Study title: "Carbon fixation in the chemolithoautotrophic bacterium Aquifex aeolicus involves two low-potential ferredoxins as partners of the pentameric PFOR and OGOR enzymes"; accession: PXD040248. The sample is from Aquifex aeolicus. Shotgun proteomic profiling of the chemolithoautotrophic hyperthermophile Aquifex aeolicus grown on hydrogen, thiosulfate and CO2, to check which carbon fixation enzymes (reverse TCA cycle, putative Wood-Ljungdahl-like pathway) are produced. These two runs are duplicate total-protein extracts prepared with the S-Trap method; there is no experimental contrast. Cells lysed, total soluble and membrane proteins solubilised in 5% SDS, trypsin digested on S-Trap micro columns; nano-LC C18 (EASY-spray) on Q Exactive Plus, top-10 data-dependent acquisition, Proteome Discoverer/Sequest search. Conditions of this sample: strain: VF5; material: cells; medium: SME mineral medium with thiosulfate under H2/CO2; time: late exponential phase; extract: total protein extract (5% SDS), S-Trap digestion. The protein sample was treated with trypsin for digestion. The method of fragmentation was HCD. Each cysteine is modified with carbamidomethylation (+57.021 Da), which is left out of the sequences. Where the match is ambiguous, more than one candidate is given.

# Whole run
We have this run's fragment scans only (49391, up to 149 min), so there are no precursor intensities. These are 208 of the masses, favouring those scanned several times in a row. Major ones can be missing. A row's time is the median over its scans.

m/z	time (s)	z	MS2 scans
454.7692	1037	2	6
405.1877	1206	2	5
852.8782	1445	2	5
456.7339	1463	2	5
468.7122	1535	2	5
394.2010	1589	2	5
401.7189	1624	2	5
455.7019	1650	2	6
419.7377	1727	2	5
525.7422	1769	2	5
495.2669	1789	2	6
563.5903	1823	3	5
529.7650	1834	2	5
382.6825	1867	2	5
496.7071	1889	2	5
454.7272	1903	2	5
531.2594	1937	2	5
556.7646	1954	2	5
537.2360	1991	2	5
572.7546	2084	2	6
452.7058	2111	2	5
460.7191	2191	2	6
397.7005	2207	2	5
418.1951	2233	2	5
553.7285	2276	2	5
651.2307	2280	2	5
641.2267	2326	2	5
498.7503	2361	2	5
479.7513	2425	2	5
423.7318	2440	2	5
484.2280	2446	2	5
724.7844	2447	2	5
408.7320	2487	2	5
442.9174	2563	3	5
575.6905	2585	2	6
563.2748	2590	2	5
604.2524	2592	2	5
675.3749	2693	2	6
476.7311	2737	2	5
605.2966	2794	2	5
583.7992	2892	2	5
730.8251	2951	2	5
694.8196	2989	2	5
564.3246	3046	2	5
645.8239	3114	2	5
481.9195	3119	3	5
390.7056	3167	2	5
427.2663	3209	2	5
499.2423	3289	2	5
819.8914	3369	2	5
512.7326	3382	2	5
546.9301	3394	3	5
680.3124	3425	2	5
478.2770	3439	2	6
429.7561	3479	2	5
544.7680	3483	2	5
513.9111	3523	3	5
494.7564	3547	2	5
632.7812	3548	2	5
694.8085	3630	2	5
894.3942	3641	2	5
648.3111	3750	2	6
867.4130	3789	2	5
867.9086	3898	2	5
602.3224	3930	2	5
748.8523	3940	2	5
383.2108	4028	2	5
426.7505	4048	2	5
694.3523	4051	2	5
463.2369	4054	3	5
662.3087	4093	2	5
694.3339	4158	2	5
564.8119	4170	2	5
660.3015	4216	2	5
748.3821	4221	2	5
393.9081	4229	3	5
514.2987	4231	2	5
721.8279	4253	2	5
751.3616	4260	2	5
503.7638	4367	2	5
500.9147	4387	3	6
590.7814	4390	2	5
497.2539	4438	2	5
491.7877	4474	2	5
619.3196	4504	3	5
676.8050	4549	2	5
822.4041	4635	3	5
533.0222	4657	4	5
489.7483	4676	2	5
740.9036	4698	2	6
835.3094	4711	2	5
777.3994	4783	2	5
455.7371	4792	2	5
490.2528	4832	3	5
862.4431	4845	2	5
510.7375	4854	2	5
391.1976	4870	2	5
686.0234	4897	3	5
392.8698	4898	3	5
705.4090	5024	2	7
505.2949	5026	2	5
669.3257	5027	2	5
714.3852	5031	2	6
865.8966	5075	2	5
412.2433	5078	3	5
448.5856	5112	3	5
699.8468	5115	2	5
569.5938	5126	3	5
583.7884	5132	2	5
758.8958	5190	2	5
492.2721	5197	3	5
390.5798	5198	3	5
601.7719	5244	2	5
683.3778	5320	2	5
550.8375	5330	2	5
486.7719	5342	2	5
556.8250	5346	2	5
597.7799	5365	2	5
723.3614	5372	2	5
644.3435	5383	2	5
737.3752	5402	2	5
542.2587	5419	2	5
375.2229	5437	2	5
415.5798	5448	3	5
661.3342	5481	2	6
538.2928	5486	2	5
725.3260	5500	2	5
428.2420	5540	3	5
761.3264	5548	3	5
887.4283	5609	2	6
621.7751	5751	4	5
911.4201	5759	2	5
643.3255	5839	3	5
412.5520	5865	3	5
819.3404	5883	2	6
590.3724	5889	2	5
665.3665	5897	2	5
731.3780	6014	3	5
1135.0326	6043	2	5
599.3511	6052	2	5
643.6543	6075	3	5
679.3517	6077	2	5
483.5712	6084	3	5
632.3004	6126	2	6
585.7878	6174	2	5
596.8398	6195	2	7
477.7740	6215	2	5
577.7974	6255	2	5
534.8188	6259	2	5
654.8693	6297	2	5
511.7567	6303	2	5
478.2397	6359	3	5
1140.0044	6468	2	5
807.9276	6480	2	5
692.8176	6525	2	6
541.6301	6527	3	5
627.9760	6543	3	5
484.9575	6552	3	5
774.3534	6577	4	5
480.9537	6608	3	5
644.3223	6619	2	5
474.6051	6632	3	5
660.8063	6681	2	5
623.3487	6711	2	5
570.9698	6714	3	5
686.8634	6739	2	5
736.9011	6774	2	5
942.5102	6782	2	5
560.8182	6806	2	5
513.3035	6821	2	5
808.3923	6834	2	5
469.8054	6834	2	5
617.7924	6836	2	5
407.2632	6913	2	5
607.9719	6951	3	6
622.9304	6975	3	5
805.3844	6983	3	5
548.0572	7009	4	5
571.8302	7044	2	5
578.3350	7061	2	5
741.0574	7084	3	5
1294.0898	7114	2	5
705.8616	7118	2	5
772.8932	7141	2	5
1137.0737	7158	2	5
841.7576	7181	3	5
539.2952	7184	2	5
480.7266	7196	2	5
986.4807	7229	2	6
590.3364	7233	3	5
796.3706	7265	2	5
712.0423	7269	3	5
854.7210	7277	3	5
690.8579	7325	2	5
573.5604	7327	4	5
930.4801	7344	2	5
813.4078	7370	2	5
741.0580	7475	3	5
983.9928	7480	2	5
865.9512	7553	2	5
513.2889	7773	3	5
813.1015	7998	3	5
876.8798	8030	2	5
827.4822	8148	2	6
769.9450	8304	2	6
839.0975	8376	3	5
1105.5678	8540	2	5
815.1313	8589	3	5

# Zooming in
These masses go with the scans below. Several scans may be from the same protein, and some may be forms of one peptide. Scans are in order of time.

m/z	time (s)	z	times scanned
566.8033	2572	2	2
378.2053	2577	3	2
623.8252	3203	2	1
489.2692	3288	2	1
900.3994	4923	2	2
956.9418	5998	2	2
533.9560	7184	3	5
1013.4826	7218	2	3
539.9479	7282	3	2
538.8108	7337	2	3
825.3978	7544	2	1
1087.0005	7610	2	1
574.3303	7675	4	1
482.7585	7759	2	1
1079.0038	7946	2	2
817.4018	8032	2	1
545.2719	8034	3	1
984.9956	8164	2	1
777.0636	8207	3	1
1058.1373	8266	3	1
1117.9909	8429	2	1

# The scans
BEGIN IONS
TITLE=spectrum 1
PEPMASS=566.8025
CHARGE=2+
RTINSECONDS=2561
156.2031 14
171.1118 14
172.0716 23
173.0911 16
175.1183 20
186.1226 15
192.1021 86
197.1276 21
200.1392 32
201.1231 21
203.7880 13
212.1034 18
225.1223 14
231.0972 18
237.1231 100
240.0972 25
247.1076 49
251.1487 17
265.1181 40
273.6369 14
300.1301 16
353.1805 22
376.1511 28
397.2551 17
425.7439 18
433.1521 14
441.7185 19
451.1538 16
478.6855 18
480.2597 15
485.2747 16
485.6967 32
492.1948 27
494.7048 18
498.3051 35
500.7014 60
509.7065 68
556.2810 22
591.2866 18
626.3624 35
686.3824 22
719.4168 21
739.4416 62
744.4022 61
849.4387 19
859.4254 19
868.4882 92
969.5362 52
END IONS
Rank 1: YTEIQTHIK [0.99]
Protein: CRISPR type III-associated protein domain-containing protein (aq_385, O66706)
Peak labels: 397.26 y3; 498.31 y4; 626.36 y5; 739.44 y6; 868.49 y7; 969.54 y8; 485.27 y8²⁺; 265.12 b2; 425.74 y7-H2O²⁺; 247.11 b2-H2O; 376.15 b3-H2O; 237.12 a2; 480.26 IQTH internal

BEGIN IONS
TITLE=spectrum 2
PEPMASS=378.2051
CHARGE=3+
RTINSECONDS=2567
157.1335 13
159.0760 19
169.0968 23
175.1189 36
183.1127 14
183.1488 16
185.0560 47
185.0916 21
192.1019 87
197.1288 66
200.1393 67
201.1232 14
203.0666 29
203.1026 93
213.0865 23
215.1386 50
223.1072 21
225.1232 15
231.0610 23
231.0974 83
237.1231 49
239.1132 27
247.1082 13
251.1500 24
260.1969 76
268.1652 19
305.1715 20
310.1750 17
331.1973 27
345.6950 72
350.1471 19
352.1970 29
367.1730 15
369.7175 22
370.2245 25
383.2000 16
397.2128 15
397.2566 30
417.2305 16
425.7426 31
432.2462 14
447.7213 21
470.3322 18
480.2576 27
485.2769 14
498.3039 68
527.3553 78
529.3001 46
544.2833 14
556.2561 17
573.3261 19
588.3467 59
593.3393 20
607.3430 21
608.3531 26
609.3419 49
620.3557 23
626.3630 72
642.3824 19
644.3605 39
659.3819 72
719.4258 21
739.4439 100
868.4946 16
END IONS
Same neutral mass as scan 1, at another charge and at about the same time. Shared peaks include scan 1's y3, y4, y5, y6, y7 and y8²⁺.
Rank 1: YTEIQTHIK [0.99]
Protein: CRISPR type III-associated protein domain-containing protein (aq_385, O66706)
Peak labels: 260.20 y2; 397.26 y3; 498.30 y4; 626.36 y5; 739.44 y6; 370.22 y6²⁺; 868.49 y7; 485.28 y8²⁺; 608.35 y5-H2O; 609.34 y5-NH3; 305.17 y5-NH3²⁺; 425.74 y7-H2O²⁺; 247.11 b2-H2O; 237.12 a2; 352.20 THI internal; 367.17 QTH internal; 480.26 IQTH internal

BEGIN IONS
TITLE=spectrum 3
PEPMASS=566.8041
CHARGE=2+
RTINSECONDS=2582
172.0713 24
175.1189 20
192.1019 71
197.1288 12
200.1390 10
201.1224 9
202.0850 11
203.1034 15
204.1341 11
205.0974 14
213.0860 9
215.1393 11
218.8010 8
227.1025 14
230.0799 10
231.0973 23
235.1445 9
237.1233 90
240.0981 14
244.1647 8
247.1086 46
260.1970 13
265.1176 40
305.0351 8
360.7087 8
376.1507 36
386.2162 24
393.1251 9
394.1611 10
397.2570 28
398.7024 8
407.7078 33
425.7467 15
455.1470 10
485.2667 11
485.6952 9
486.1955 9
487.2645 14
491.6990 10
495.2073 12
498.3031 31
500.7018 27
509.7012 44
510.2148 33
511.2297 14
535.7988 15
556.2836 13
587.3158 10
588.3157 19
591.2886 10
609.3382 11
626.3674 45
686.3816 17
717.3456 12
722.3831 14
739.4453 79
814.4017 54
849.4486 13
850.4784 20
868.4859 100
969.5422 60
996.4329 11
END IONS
Same neutral mass as scan 2, at another charge and at about the same time. Shared peaks include scan 2's y2, y3, y4, y5, y6, y7 and y8²⁺.
Rank 1: YTEIQTHIK [0.99]
Protein: CRISPR type III-associated protein domain-containing protein (aq_385, O66706)
Peak labels: 260.20 y2; 397.26 y3; 498.30 y4; 626.37 y5; 739.45 y6; 868.49 y7; 969.54 y8; 485.27 y8²⁺; 265.12 b2; 394.16 b3; 609.34 y5-NH3; 850.48 y7-H2O; 425.75 y7-H2O²⁺; 247.11 b2-H2O; 376.15 b3-H2O; 237.12 a2; 203.10 TE-CO internal; 213.09 TE-H2O internal; 231.10 TE internal

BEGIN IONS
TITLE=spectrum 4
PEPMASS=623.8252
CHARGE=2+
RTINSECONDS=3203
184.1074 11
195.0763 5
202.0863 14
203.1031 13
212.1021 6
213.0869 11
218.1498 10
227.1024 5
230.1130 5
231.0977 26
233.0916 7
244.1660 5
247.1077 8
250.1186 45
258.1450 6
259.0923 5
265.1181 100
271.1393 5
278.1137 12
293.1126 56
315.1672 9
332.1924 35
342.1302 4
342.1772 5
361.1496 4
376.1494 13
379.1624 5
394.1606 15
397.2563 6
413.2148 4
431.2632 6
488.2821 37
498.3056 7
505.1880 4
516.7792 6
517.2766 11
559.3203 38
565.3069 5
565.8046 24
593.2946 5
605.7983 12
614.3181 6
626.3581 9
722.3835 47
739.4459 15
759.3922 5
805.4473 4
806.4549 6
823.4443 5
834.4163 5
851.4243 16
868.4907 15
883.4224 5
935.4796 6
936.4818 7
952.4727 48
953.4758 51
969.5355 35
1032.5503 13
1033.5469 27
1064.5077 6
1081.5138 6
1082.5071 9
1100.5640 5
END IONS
Relative to scan 3, this peptide measures about 114.04 Da heavier. Recurring here: scan 3's y3, y4, y5, y6, y7 and y8. Moved by the same mass: that scan's b2 to 379.16 (b3 here).
Rank 1: NYTEIQTHIK [0.99]
Protein: CRISPR type III-associated protein domain-containing protein (aq_385, O66706)
Peak labels: 397.26 y3; 498.31 y4; 626.36 y5; 739.45 y6; 868.49 y7; 969.54 y8; 278.11 b2; 379.16 b3; 361.15 b3-H2O; 250.12 a2

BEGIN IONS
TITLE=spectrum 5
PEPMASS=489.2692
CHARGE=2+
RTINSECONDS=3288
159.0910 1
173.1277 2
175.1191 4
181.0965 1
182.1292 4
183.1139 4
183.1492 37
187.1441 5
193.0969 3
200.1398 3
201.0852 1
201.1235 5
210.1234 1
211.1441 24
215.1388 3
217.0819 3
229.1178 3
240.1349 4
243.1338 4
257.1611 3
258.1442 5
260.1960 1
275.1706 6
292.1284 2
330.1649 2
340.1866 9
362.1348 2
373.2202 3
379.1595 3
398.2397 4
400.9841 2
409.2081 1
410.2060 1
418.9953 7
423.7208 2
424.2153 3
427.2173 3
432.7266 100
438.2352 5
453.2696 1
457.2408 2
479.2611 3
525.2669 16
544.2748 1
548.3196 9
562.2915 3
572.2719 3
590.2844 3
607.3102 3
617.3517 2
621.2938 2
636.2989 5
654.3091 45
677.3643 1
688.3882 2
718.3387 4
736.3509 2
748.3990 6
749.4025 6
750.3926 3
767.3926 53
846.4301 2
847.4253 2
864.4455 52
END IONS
Rank 1: IPLESYQK [0.99]
Protein: CRISPR type III-associated protein domain-containing protein (aq_385, O66706)
Peak labels: 275.17 y2; 438.24 y3; 525.27 y4; 654.31 y5; 767.39 y6; 864.45 y7; 432.73 y7²⁺; 211.14 b2; 453.27 b4; 257.16 y2-H2O; 258.14 y2-NH3; 636.30 y5-H2O; 846.43 y7-H2O; 847.43 y7-NH3; 423.72 y7-H2O²⁺; 424.22 y7-NH3²⁺; 183.15 a2; 215.14 LE-CO internal; 217.08 ES internal; 243.13 LE internal; 292.13 YQ internal; 330.16 LES internal; 340.19 PLE internal; 379.16 SYQ internal; 427.22 PLES internal; 590.28 PLESY internal; 718.34 PLESYQ internal

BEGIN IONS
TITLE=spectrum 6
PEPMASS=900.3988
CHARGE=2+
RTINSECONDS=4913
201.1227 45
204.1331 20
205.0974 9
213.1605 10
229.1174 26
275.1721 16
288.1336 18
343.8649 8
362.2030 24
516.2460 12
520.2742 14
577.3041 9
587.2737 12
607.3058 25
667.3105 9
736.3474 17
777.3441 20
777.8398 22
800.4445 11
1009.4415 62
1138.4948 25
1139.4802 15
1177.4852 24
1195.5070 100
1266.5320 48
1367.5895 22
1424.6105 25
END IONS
Rank 1: DIFGTAGEGSEESSASAGK [0.99]
Protein: CRISPR type III-associated protein domain-containing protein (aq_385, O66706)
Peak labels: 204.13 y2; 275.17 y3; 362.20 y4; 520.27 y6; 607.31 y7; 736.35 y8; 1009.44 y11; 1138.49 y12; 1195.51 y13; 1266.53 y14; 1367.59 y15; 1424.61 y16; 229.12 b2; 1177.49 y13-H2O; 777.34 y17-H2O²⁺; 777.84 y17-NH3²⁺; 516.25 b5-H2O; 587.27 b6-H2O; 201.12 a2; 205.10 FG internal

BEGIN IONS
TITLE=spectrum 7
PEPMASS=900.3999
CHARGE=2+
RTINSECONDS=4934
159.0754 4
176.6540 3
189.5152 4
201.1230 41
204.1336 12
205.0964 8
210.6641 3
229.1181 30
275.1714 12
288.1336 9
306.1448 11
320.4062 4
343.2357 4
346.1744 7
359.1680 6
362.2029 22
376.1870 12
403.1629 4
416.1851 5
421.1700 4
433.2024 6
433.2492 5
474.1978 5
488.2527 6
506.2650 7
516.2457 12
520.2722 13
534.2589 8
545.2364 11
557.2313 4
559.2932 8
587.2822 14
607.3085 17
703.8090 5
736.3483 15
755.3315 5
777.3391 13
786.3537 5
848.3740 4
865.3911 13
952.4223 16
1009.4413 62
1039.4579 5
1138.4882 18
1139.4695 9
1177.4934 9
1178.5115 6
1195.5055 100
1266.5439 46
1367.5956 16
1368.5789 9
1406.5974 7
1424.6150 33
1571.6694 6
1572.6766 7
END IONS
Same precursor as scan 6 and at about the same time. The peaks in common include scan 6's y7, y8, y11, y12, y13, y14, y15 and y16.
Rank 1: DIFGTAGEGSEESSASAGK [0.99]
Protein: CRISPR type III-associated protein domain-containing protein (aq_385, O66706)
Peak labels: 204.13 y2; 275.17 y3; 362.20 y4; 520.27 y6; 607.31 y7; 736.35 y8; 865.39 y9; 952.42 y10; 1009.44 y11; 1138.49 y12; 1195.51 y13; 1266.54 y14; 1367.60 y15; 1424.62 y16; 1571.67 y17; 229.12 b2; 376.19 b3; 534.26 b5; 848.37 b9; 1177.49 y13-H2O; 1406.60 y16-H2O; 703.81 y16-H2O²⁺; 777.34 y17-H2O²⁺; 516.25 b5-H2O; 587.28 b6-H2O; 201.12 a2; 506.27 a5; 159.08 GT internal; 205.10 FG internal; 288.13 FGT-H2O internal; 306.14 FGT internal; 1572.68 y17 isotope

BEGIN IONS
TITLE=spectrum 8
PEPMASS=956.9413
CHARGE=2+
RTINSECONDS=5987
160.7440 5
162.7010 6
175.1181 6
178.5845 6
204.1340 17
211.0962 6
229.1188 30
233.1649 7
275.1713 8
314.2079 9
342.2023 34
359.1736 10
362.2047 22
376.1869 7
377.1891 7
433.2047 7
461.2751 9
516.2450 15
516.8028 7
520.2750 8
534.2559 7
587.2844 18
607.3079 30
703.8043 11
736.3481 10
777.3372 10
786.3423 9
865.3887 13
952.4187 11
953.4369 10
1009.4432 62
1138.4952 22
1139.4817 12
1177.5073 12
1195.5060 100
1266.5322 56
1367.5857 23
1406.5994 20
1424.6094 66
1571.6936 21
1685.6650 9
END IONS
Relative to scan 7, this peptide measures about 113.08 Da heavier. Shared peaks include that scan's y10, y11, y12, y13, y14, y15, y16 and y17. Moved by the same mass: that scan's b2 to 342.20 (b3 here).
Rank 1: IDIFGTAGEGSEESSASAGK [0.99]
Protein: CRISPR type III-associated protein domain-containing protein (aq_385, O66706)
Peak labels: 204.13 y2; 275.17 y3; 362.20 y4; 520.28 y6; 607.31 y7; 736.35 y8; 865.39 y9; 952.42 y10; 1009.44 y11; 1138.50 y12; 1195.51 y13; 1266.53 y14; 1367.59 y15; 1424.61 y16; 1571.69 y17; 786.34 y17²⁺; 229.12 b2; 342.20 b3; 1177.51 y13-H2O; 1406.60 y16-H2O; 703.80 y16-H2O²⁺; 777.34 y17-H2O²⁺; 314.21 a3; 376.19 DIF internal; 433.20 DIFG internal

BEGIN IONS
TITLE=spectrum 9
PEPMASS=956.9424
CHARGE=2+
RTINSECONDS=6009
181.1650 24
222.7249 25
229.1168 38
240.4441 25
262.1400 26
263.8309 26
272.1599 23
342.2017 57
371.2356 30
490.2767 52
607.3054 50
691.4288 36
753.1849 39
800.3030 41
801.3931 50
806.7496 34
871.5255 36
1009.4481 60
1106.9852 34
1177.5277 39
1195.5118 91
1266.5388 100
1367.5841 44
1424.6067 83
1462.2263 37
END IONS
The same precursor as scan 8 and at about the same time. Shared peaks include that scan's b2, b3, y7, y11, y13, y14, y15 and y16.
Rank 1: IDIFGTAGEGSEESSASAGK [0.90]
Protein: CRISPR type III-associated protein domain-containing protein (aq_385, O66706)
Peak labels: 607.31 y7; 1009.45 y11; 1195.51 y13; 1266.54 y14; 1367.58 y15; 1424.61 y16; 229.12 b2; 342.20 b3; 1177.53 b12

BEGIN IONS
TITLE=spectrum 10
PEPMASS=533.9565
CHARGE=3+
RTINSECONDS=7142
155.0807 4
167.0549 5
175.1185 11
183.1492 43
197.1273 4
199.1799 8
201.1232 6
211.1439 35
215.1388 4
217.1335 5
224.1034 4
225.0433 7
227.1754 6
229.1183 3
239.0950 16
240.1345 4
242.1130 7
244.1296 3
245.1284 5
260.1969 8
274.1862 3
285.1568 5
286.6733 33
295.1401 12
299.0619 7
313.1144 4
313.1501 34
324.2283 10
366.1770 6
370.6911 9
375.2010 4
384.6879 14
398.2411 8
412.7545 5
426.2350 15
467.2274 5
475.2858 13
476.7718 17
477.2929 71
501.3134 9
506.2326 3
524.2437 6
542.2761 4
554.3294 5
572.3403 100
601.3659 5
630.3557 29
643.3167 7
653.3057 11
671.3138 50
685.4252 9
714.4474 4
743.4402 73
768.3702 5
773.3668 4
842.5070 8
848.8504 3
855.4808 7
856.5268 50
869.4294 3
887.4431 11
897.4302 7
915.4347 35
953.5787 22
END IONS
Rank 1: EVHTGFPFIPGSAIK [0.99]
Protein: CRISPR type III-associated protein domain-containing protein (aq_385, O66706)
Peak labels: 260.20 y2; 475.29 y5; 572.34 y6; 286.67 y6²⁺; 685.43 y7; 229.12 b2; 366.18 b3; 467.23 b4; 524.24 b5; 671.31 b6; 768.37 b7; 384.69 b7²⁺; 915.43 b8; 554.33 y6-H2O; 506.23 b5-H2O; 653.31 b6-H2O; 897.43 b8-H2O; 201.12 a2; 643.32 a6; 887.44 a8; 224.10 PGS-H2O internal; 242.11 PGS internal; 313.15 PGSA internal; 426.24 PGSAI internal

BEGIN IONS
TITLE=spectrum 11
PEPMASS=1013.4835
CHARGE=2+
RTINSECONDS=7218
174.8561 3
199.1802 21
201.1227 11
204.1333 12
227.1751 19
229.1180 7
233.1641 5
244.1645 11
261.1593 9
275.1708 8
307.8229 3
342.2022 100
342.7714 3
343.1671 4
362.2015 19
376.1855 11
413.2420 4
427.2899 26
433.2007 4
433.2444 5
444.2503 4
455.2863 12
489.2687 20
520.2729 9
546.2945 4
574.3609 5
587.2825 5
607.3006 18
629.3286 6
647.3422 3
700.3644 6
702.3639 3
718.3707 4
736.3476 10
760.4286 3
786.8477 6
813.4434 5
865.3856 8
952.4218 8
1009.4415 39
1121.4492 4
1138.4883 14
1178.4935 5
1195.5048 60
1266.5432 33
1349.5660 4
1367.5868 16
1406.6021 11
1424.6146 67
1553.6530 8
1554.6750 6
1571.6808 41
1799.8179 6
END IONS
Against scan 9, this peptide measures about 113.08 Da heavier. Recurring here: that scan's y7, y11, y13, y14, y15 and y16. Shifted by that mass: that scan's b2 to 342.20 (b3 here), b3 to 455.29 (b4 here).
Rank 1: LIDIFGTAGEGSEESSASAGK [0.99]
Protein: CRISPR type III-associated protein domain-containing protein (aq_385, O66706)
Peak labels: 204.13 y2; 275.17 y3; 362.20 y4; 433.24 y5; 520.27 y6; 607.30 y7; 736.35 y8; 865.39 y9; 952.42 y10; 1009.44 y11; 1138.49 y12; 1195.50 y13; 1266.54 y14; 1367.59 y15; 1424.61 y16; 1571.68 y17; 227.18 b2; 342.20 b3; 455.29 b4; 760.43 b7; 1121.45 y12-NH3; 1406.60 y16-H2O; 813.44 b8-H2O; 199.18 a2; 427.29 a4; 201.12 ID-CO internal; 229.12 ID internal; 233.16 IF-CO internal; 261.16 IF internal; 376.19 DIF internal; 489.27 IDIF internal

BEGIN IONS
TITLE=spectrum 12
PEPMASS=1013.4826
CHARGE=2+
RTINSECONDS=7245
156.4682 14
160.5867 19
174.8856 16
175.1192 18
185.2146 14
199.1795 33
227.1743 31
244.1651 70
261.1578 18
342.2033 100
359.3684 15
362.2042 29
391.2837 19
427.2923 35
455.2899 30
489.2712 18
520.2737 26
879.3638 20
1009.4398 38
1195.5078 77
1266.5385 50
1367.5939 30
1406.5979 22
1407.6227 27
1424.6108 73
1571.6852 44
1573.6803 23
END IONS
Same precursor as scan 11 and at about the same time. Recurring here: scan 11's y4, y6, y11, y13, y14, y15, y16 and y17.
Rank 1: LIDIFGTAGEGSEESSASAGK [0.99]
Protein: CRISPR type III-associated protein domain-containing protein (aq_385, O66706)
Peak labels: 362.20 y4; 520.27 y6; 1009.44 y11; 1195.51 y13; 1266.54 y14; 1367.59 y15; 1424.61 y16; 1571.69 y17; 227.17 b2; 342.20 b3; 455.29 b4; 1406.60 y16-H2O; 199.18 a2; 427.29 a4; 261.16 IF internal; 489.27 IDIF internal

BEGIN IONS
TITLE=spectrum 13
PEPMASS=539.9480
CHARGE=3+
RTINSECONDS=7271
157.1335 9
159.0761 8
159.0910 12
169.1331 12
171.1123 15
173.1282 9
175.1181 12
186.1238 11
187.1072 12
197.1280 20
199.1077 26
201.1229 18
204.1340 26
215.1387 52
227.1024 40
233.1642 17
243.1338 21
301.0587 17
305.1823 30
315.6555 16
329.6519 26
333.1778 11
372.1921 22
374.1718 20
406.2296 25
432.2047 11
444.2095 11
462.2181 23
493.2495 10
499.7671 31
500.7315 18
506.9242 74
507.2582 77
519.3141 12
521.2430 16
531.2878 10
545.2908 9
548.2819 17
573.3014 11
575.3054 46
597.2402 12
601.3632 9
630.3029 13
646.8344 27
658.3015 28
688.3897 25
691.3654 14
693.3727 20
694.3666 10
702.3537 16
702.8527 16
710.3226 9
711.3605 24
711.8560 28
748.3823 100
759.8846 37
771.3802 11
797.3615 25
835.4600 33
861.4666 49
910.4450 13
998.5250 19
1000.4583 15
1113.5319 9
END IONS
Rank 1: VPEFFHLGGDITTGK [0.99]
Protein: CRISPR type III-associated protein domain-containing protein (aq_385, O66706)
Peak labels: 204.13 y2; 305.18 y3; 406.23 y4; 519.31 y5; 691.37 y7; 748.38 y8; 861.47 y9; 998.53 y10; 499.77 y10²⁺; 573.30 y11²⁺; 646.83 y12²⁺; 711.36 y13²⁺; 759.88 y14²⁺; 506.92 y14³⁺; 197.13 b2; 186.12 y2-H2O; 187.11 y2-NH3; 702.35 y13-H2O²⁺; 169.13 a2; 374.17 PEF internal; 432.20 FFH internal; 521.24 PEFF internal; 545.29 FFHL internal; 658.30 PEFFH internal; 771.38 PEFFHL internal; 507.26 y14³⁺ isotope; 702.85 y13-H2O²⁺ isotope; 711.86 y13²⁺ isotope

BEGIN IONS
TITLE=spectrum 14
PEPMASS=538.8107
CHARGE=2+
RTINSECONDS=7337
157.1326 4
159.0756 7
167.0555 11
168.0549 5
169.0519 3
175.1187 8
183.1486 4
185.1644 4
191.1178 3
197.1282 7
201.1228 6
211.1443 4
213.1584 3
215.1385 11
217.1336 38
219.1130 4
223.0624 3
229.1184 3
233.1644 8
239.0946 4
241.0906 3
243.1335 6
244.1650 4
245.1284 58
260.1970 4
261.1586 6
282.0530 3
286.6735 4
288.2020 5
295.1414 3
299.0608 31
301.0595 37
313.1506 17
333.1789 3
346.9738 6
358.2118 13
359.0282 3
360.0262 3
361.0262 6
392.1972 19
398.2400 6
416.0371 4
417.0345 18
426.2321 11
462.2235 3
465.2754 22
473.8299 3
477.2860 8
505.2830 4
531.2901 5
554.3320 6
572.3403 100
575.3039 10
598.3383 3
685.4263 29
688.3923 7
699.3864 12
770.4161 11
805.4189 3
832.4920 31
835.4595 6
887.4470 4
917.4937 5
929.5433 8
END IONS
Against scan 10, this peptide measures about 523.24 Da lighter. Recurring here: that scan's y2, y6, y6²⁺ and y7. Moved by the same mass: scan 10's b7 to 245.13 (b2 here), b8 to 392.20 (b3 here).
Rank 1: FPFIPGSAIK [0.99]
Protein: CRISPR type III-associated protein domain-containing protein (aq_385, O66706)
Peak labels: 260.20 y2; 572.34 y6; 286.67 y6²⁺; 685.43 y7; 832.49 y8; 929.54 y9; 465.28 y9²⁺; 245.13 b2; 392.20 b3; 505.28 b4; 554.33 y6-H2O; 217.13 a2; 477.29 a4; 159.08 SA internal; 183.15 IP-CO internal; 211.14 IP internal; 233.16 FI-CO internal; 261.16 FI internal; 313.15 PGSA internal; 358.21 PFI internal; 426.23 PGSAI internal

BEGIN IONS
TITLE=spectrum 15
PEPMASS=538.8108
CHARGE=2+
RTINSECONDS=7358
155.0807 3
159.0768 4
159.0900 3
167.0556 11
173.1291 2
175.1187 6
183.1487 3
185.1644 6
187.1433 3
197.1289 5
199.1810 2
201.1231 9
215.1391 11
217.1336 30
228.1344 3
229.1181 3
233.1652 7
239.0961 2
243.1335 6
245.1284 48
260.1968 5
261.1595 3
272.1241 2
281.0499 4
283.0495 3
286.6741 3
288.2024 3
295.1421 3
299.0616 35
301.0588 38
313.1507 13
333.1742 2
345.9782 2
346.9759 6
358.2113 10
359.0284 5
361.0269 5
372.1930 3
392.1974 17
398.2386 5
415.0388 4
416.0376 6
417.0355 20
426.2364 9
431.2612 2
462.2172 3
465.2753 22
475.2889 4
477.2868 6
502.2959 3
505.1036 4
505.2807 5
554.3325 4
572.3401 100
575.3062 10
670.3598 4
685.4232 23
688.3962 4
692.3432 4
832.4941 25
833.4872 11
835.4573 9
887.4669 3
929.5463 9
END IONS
The same precursor as scan 14 and at about the same time. Recurring here: scan 14's b4, y2, y6, y6²⁺, y7, y8, y9 and y9²⁺.
Rank 1: FPFIPGSAIK [0.99]
Protein: CRISPR type III-associated protein domain-containing protein (aq_385, O66706)
Peak labels: 260.20 y2; 475.29 y5; 572.34 y6; 286.67 y6²⁺; 685.42 y7; 832.49 y8; 929.55 y9; 465.28 y9²⁺; 245.13 b2; 392.20 b3; 505.28 b4; 554.33 y6-H2O; 217.13 a2; 477.29 a4; 155.08 PG internal; 159.08 SA internal; 233.17 FI-CO internal; 261.16 FI internal; 313.15 PGSA internal; 358.21 PFI internal; 426.24 PGSAI internal

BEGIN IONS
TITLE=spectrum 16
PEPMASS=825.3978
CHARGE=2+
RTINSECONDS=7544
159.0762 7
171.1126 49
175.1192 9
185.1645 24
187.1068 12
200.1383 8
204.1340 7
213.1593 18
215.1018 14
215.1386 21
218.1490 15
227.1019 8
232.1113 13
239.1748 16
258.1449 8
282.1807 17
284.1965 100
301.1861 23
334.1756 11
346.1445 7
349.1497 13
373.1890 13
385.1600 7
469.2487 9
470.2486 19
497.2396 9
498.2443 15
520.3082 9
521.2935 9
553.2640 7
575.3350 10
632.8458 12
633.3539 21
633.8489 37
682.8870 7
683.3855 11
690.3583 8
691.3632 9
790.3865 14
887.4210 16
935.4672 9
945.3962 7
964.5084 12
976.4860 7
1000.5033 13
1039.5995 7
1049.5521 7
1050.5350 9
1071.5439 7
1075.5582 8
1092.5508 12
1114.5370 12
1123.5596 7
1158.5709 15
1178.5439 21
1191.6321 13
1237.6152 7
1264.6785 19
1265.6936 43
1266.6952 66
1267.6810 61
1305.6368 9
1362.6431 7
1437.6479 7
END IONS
Rank 1: VLCVSDSVFSYM[+15.9949]VK [0.90]
Protein: CRISPR type III-associated protein domain-containing protein (aq_385, O66706)
Peak labels: 790.39 y6; 976.49 y8; 1178.54 y10; 1437.65 y12; 213.16 b2; 373.19 b3; 185.16 a2

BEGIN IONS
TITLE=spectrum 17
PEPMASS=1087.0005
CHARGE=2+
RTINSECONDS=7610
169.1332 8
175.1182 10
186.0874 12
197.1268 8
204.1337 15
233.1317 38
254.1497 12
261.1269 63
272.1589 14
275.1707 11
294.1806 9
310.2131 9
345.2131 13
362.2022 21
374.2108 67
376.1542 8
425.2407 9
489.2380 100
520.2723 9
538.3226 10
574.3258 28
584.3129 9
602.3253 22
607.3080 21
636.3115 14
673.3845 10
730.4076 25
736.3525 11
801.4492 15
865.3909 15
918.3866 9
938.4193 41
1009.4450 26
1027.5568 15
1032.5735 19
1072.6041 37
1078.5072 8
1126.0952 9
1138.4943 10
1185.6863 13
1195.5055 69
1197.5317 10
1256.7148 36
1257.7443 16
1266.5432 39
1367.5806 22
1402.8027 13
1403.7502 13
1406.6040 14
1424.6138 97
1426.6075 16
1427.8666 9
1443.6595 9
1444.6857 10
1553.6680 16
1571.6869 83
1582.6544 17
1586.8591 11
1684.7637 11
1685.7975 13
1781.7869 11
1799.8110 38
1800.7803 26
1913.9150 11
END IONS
Relative to scan 11, the neutral mass is about 147.03 Da heavier. Shared peaks include scan 11's y9, y11, y12, y13, y14, y15, y16 and y17. Shifted by that mass: that scan's b2 to 374.21 (b3 here), b3 to 489.24 (b4 here), b4 to 602.33 (b5 here).
Rank 1: M[+15.9949]LIDIFGTAGEGSEESSASAGK [0.99]
Protein: CRISPR type III-associated protein domain-containing protein (aq_385, O66706)
Peak labels: 204.13 y2; 275.17 y3; 362.20 y4; 520.27 y6; 607.31 y7; 736.35 y8; 865.39 y9; 1009.45 y11; 1138.49 y12; 1195.51 y13; 1266.54 y14; 1367.58 y15; 1424.61 y16; 1571.69 y17; 1684.76 y18; 1799.81 y19; 261.13 b2; 374.21 b3; 489.24 b4; 602.33 b5; 1406.60 y16-H2O; 1553.67 y17-H2O; 1781.79 y19-H2O; 197.13 b2-CH4SO; 310.21 b3-CH4SO; 425.24 b4-CH4SO; 538.32 b5-CH4SO; 584.31 b5-H2O; 233.13 a2; 574.33 a5

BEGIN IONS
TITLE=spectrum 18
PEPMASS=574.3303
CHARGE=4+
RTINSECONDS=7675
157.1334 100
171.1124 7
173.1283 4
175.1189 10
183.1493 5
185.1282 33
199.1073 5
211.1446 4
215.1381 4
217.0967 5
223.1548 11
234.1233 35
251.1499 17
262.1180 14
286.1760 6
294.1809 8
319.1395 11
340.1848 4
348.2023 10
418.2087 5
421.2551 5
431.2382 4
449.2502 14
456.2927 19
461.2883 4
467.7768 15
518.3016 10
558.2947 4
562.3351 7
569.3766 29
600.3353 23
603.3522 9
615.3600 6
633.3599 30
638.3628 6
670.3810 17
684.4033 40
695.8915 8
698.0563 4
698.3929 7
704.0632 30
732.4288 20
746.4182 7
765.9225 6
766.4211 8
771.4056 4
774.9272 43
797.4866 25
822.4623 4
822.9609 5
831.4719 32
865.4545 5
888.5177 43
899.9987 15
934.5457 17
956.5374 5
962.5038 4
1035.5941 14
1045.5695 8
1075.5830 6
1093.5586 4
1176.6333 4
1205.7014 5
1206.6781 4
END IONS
Rank 1: AITPLHIGTGQGLTHIDLPIAR [0.99]
Protein: CRISPR type III-associated protein domain-containing protein (aq_385, O66706)
Peak labels: 175.12 y1; 456.29 y4; 569.38 y5; 684.40 y6; 797.49 y7; 934.55 y8; 467.78 y8²⁺; 1035.59 y9; 518.30 y9²⁺; 1205.70 y11; 603.35 y11²⁺; 695.89 y13²⁺; 746.42 y14²⁺; 774.93 y15²⁺; 831.47 y16²⁺; 900.00 y17²⁺; 600.34 y17³⁺; 956.54 y18²⁺; 670.38 y19³⁺; 704.06 y20³⁺; 185.13 b2; 286.18 b3; 765.92 y15-H2O²⁺; 766.42 y15-NH3²⁺; 822.46 y16-H2O²⁺; 822.96 y16-NH3²⁺; 615.36 b6-H2O; 157.13 a2; 171.11 IG internal; 183.15 PL-CO internal; 199.11 TP internal; 211.14 PL internal; 215.14 IT internal; 223.15 LH-CO internal; 251.15 LH internal; 348.20 PLH internal; 421.26 LHIG internal; 449.25 TPLH internal; 461.29 PLHI internal

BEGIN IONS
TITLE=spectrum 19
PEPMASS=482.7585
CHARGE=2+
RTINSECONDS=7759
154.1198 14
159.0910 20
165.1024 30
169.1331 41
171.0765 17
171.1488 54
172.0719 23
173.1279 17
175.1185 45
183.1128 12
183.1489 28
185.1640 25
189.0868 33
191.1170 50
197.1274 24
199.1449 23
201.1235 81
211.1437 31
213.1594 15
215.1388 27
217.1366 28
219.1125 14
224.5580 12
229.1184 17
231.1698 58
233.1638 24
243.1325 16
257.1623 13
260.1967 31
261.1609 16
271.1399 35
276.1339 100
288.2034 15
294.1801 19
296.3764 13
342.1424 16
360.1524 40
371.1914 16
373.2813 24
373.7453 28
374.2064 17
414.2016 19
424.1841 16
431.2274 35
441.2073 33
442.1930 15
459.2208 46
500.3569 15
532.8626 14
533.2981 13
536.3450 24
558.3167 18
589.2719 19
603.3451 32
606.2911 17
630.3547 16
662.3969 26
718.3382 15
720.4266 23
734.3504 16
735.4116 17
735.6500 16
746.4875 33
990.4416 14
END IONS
Rank 1: STNGVFQLV [0.99]
Protein: CRISPR type III-associated protein domain-containing protein (aq_385, O66706)
Peak labels: 231.17 y2; 662.40 y6; 189.09 b2; 360.15 b4; 459.22 b5; 606.29 b6; 734.35 b7; 213.16 y2-H2O; 171.08 b2-H2O; 342.14 b4-H2O; 441.21 b5-H2O; 442.19 b5-NH3; 589.27 b6-NH3; 431.23 a5; 271.14 NGV internal

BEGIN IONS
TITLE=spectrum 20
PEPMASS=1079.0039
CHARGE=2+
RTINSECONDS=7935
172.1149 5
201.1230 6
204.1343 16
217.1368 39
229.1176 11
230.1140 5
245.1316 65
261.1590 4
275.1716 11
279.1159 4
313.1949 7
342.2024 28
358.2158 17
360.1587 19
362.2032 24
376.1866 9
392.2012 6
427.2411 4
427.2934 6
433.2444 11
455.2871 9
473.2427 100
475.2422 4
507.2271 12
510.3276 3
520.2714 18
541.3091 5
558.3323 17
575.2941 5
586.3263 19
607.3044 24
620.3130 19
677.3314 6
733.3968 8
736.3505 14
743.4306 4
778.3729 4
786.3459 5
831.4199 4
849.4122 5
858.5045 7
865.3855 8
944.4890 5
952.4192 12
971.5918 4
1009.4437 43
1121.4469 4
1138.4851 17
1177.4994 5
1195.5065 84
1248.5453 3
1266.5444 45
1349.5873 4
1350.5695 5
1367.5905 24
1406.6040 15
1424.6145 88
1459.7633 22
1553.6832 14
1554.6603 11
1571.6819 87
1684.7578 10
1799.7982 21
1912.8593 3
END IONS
Against scan 17, this peptide measures about 15.99 Da lighter. Recurring here: scan 17's y12, y13, y14, y15, y16, y17, y18 and y19. Shifted by that mass: scan 17's b2 to 245.13, b3 to 358.22, b4 to 473.24, b5 to 586.33.
Rank 1: MLIDIFGTAGEGSEESSASAGK [0.99]
Protein: CRISPR type III-associated protein domain-containing protein (aq_385, O66706)
Peak labels: 204.13 y2; 275.17 y3; 362.20 y4; 433.24 y5; 520.27 y6; 607.30 y7; 736.35 y8; 865.39 y9; 952.42 y10; 1009.44 y11; 1138.49 y12; 1195.51 y13; 1266.54 y14; 1367.59 y15; 1424.61 y16; 1571.68 y17; 786.35 y17²⁺; 1684.76 y18; 1799.80 y19; 245.13 b2; 358.22 b3; 473.24 b4; 586.33 b5; 733.40 b6; 1177.50 y13-H2O; 1349.59 y15-H2O; 1350.57 y15-NH3; 1406.60 y16-H2O; 1553.68 y17-H2O; 1554.66 y17-NH3; 944.49 b9-H2O; 217.14 a2; 558.33 a5; 201.12 ID-CO internal; 229.12 ID internal; 230.11 GTA internal; 261.16 IF internal; 342.20 LID internal; 376.19 DIF internal; 455.29 LIDI internal

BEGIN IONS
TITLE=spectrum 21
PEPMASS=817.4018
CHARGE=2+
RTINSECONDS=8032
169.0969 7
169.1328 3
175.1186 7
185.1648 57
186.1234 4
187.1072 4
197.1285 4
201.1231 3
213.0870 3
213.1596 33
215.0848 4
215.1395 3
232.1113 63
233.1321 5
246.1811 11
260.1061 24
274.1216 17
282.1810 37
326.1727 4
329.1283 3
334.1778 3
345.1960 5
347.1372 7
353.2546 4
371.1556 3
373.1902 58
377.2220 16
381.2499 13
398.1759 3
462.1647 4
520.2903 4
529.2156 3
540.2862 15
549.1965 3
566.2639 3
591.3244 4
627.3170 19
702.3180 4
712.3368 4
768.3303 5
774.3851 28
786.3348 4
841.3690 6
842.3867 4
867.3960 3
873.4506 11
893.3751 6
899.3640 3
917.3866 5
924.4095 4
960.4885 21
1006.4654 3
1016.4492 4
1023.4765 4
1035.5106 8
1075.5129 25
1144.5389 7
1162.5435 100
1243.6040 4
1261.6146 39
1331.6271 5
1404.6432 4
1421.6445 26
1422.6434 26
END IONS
Relative to scan 16, the neutral mass is about 15.99 Da lighter. Recurring here: that scan's b2 and b3. Moved by the same mass: that scan's y6 to 774.39, y8 to 960.49, y10 to 1162.54, y12 to 1421.64.
Rank 1: VLCVSDSVFSYMVK [0.99]
Protein: CRISPR type III-associated protein domain-containing protein (aq_385, O66706)
Peak labels: 246.18 y2; 377.22 y3; 540.29 y4; 627.32 y5; 774.39 y6; 873.45 y7; 960.49 y8; 1075.51 y9; 1162.54 y10; 1261.61 y11; 1421.64 y12; 213.16 b2; 373.19 b3; 1144.54 y10-H2O; 1243.60 y11-H2O; 702.32 y12-H2O²⁺; 185.16 a2; 345.20 a3; 169.10 VS-H2O internal; 187.11 VS internal; 232.11 CV-CO internal; 260.11 CV internal; 274.12 LC internal; 329.13 CVS-H2O internal; 334.18 SVF internal; 347.14 CVS internal; 462.16 CVSD internal; 1422.64 y12 isotope

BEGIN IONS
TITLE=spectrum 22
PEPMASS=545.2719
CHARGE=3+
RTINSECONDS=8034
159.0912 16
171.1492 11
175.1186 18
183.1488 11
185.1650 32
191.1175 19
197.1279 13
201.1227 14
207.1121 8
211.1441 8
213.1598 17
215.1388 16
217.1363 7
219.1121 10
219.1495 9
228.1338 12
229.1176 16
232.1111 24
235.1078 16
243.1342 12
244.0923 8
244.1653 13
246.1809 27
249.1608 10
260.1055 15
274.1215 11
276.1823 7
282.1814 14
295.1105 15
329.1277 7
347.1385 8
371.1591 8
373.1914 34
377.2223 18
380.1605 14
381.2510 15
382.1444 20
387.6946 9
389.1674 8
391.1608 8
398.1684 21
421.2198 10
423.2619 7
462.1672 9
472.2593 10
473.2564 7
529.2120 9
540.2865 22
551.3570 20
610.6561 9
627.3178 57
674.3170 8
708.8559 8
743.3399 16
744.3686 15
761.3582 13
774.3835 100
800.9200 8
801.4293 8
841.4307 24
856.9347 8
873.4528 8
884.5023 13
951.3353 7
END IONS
The same neutral mass as scan 21, in a different charge state and at about the same time. Recurring here: scan 21's b2, b3, y2, y3, y4, y5, y6 and y7.
Rank 1: VLCVSDSVFSYMVK [0.99]
Protein: CRISPR type III-associated protein domain-containing protein (aq_385, O66706)
Peak labels: 246.18 y2; 377.22 y3; 540.29 y4; 627.32 y5; 774.38 y6; 387.69 y6²⁺; 873.45 y7; 213.16 b2; 373.19 b3; 472.26 b4; 674.32 b6; 761.36 b7; 743.34 b7-H2O; 185.17 a2; 329.13 CVS-H2O internal; 347.14 CVS internal; 380.16 FSY-H2O internal; 382.14 SYM internal; 389.17 VSDS internal; 398.17 FSY internal; 462.17 CVSD internal; 529.21 FSYM internal

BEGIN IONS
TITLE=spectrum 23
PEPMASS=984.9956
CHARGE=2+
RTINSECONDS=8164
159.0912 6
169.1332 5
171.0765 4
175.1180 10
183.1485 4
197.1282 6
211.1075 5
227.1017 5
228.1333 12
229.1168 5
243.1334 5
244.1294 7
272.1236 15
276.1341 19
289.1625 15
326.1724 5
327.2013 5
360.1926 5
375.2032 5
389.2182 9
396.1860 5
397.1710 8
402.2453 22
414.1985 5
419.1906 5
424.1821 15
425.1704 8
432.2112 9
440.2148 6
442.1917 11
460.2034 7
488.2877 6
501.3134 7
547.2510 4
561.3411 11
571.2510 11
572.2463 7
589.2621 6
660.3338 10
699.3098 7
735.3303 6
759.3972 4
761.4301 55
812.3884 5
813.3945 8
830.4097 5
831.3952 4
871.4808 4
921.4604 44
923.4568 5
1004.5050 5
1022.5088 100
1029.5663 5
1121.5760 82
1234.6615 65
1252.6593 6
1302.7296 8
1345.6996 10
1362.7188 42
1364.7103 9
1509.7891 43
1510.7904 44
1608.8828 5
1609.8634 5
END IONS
Rank 1: STN[+0.9840]GVFQLVTCPYVINR [0.95]
Protein: CRISPR type III-associated protein domain-containing protein (aq_385, O66706)
Peak labels: 175.12 y1; 289.16 y2; 402.25 y3; 501.31 y4; 761.43 y6; 921.46 y7; 1022.51 y8; 1121.58 y9; 1234.66 y10; 1362.72 y11; 1509.79 y12; 460.20 b5; 735.33 b7; 1004.51 y8-H2O; 1345.70 y11-NH3; 171.08 b2-H2O; 442.19 b5-H2O; 589.26 b6-H2O; 830.41 b8-H2O; 831.40 b8-NH3; 432.21 a5; 228.13 IN internal; 272.12 N[+0.9840]GV internal; 276.13 FQ internal; 327.20 VIN internal; 360.19 PYV internal; 375.20 VFQ internal; 389.22 FQL internal; 419.19 N[+0.9840]GVF internal; 488.29 VFQL internal; 1510.79 y12 isotope

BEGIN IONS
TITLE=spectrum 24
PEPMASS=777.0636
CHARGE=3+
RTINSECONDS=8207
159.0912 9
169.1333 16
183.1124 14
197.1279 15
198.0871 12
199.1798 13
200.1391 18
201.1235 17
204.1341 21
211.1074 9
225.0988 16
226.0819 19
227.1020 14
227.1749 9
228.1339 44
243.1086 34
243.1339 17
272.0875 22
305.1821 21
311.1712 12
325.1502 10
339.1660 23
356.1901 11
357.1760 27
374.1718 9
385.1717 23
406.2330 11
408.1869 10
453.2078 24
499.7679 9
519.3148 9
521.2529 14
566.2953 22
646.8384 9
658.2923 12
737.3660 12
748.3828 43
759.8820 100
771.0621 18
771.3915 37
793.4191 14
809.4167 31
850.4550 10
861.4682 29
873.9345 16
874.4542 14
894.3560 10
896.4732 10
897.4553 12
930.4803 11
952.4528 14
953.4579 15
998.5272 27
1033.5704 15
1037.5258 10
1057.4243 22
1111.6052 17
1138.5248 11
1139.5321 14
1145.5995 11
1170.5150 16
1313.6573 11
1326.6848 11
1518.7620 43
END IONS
Relative to scan 13, the neutral mass is about 711.35 Da heavier. Shared peaks include scan 13's y4, y5, y8, y9, y10, y10²⁺, y12²⁺ and y14²⁺.
Rank 1: QNLNLEVPEFFHLGGDITTGK [0.99]
Protein: CRISPR type III-associated protein domain-containing protein (aq_385, O66706)
Peak labels: 204.13 y2; 305.18 y3; 406.23 y4; 519.31 y5; 748.38 y8; 861.47 y9; 998.53 y10; 499.77 y10²⁺; 1145.60 y11; 646.84 y12²⁺; 1518.76 y14; 759.88 y14²⁺; 809.42 y15²⁺; 873.93 y16²⁺; 930.48 y17²⁺; 243.11 b2; 356.19 b3; 1037.53 b9; 225.10 b2-H2O; 226.08 b2-NH3; 339.17 b3-NH3; 453.21 b4-NH3; 566.30 b5-NH3; 793.42 b7-H2O; 1313.66 b11-H2O; 771.06 precursor-H2O³⁺; 771.39 precursor-NH3³⁺; 169.13 VP-CO internal; 197.13 VP internal; 200.14 NL-CO internal; 227.10 PE internal; 228.13 NL internal; 243.13 LE internal; 357.18 NLE internal; 374.17 PEF internal

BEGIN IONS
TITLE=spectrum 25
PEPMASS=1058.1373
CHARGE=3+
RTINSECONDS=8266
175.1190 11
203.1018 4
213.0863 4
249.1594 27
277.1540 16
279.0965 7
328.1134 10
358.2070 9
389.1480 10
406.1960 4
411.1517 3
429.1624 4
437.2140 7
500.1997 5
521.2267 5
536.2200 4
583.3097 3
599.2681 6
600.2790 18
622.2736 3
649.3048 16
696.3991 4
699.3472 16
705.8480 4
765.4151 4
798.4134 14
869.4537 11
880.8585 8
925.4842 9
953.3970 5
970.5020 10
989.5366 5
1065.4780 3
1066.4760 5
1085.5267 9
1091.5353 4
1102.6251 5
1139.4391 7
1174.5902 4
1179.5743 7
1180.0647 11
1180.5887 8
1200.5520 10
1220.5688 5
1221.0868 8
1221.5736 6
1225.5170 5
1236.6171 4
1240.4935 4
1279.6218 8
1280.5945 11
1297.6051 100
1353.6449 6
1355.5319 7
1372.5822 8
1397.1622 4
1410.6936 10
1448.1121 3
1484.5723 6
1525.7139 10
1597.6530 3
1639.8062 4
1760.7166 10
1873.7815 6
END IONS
Rank 1: YLEDTGEKECFCLDLPDDTAVVYFDR as its M+2 isotope [0.99]
Protein: CRISPR type III-associated protein domain-containing protein (aq_385, O66706)
Peak labels: 175.12 y1; 437.21 y3; 600.28 y4; 699.35 y5; 798.41 y6; 869.45 y7; 970.50 y8; 1085.53 y9; 1200.55 y10; 1297.61 y11; 649.30 y11²⁺; 1410.69 y12; 705.85 y12²⁺; 1525.71 y13; 277.15 b2; 406.20 b3; 521.23 b4; 622.27 b5; 1065.48 b9; 1225.52 b10; 1372.58 b11; 1760.72 b14; 880.86 b14²⁺; 1873.78 b15; 1280.59 y11-NH3; 1355.53 b11-NH3; 249.16 a2; 213.09 PD internal; 328.11 PDD internal; 389.15 CLD internal; 429.16 PDDT internal; 500.20 PDDTA internal; 536.22 FCLD internal; 599.27 PDDTAV internal; 1066.48 b9 isotope

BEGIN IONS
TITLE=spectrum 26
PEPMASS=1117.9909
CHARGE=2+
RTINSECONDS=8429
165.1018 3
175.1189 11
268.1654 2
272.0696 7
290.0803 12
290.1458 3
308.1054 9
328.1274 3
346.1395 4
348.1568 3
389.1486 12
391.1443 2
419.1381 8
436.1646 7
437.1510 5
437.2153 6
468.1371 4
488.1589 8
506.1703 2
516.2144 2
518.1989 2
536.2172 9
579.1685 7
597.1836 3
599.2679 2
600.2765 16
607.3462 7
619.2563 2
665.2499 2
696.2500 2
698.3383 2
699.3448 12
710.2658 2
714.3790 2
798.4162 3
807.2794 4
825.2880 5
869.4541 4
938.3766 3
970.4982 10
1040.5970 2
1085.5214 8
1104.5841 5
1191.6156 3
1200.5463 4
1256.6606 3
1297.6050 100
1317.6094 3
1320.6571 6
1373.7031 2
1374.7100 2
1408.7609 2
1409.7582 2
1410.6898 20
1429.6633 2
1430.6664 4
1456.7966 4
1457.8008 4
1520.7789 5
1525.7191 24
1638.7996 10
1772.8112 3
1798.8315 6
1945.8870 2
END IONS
Rank 1: ECFCLDLPDDTAVVYFDR [0.99]
Protein: CRISPR type III-associated protein domain-containing protein (aq_385, O66706)
Peak labels: 175.12 y1; 290.15 y2; 437.22 y3; 600.28 y4; 699.34 y5; 798.42 y6; 869.45 y7; 970.50 y8; 1085.52 y9; 1200.55 y10; 1297.61 y11; 1410.69 y12; 1525.72 y13; 1638.80 y14; 1798.83 y15; 1945.89 y16; 290.08 b2; 437.15 b3; 597.18 b4; 710.27 b5; 825.29 b6; 938.38 b7; 272.07 b2-H2O; 419.14 b3-H2O; 579.17 b4-H2O; 807.28 b6-H2O; 308.11 CF internal; 389.15 CLD internal; 468.14 CFC internal; 536.22 FCLD internal; 599.27 PDDTAV internal

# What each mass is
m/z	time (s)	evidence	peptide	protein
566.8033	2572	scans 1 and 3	YTEIQTHIK	CRISPR type III-associated protein domain-containing protein (O66706)
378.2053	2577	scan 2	YTEIQTHIK	CRISPR type III-associated protein domain-containing protein (O66706)
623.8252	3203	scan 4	NYTEIQTHIK	CRISPR type III-associated protein domain-containing protein (O66706)
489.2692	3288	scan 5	IPLESYQK	CRISPR type III-associated protein domain-containing protein (O66706)
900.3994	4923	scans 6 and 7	DIFGTAGEGSEESSASAGK	CRISPR type III-associated protein domain-containing protein (O66706)
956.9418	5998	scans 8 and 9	IDIFGTAGEGSEESSASAGK	CRISPR type III-associated protein domain-containing protein (O66706)
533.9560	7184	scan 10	EVHTGFPFIPGSAIK	CRISPR type III-associated protein domain-containing protein (O66706)
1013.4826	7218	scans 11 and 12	LIDIFGTAGEGSEESSASAGK	CRISPR type III-associated protein domain-containing protein (O66706)
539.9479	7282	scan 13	VPEFFHLGGDITTGK	CRISPR type III-associated protein domain-containing protein (O66706)
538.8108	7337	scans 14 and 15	FPFIPGSAIK	CRISPR type III-associated protein domain-containing protein (O66706)
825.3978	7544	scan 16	VLCVSDSVFSYM[+15.9949]VK	CRISPR type III-associated protein domain-containing protein (O66706)
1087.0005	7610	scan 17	M[+15.9949]LIDIFGTAGEGSEESSASAGK	CRISPR type III-associated protein domain-containing protein (O66706)
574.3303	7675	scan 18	AITPLHIGTGQGLTHIDLPIAR	CRISPR type III-associated protein domain-containing protein (O66706)
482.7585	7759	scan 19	STNGVFQLV	CRISPR type III-associated protein domain-containing protein (O66706)
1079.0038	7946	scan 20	MLIDIFGTAGEGSEESSASAGK	CRISPR type III-associated protein domain-containing protein (O66706)
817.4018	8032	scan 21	VLCVSDSVFSYMVK	CRISPR type III-associated protein domain-containing protein (O66706)
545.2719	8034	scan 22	VLCVSDSVFSYMVK	CRISPR type III-associated protein domain-containing protein (O66706)
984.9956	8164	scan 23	STN[+0.9840]GVFQLVTCPYVINR	CRISPR type III-associated protein domain-containing protein (O66706)
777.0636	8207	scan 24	QNLNLEVPEFFHLGGDITTGK	CRISPR type III-associated protein domain-containing protein (O66706)
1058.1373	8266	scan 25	YLEDTGEKECFCLDLPDDTAVVYFDR as its M+2 isotope	CRISPR type III-associated protein domain-containing protein (O66706)
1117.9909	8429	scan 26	ECFCLDLPDDTAVVYFDR	CRISPR type III-associated protein domain-containing protein (O66706)

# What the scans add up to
- Scans 1, 2, 3, 4, 5, 6, 7, 8, 9, 10, 11, 12, 13, 14, 15, 16, 17, 18, 19, 20, 21, 22, 23, 24, 25 and 26: 17 peptides of CRISPR type III-associated protein domain-containing protein (aq_385, O66706). These scans cover residues 10-46, 91-112, 127-169, 198-205, 208-231 and 265-285 of its 295 residues.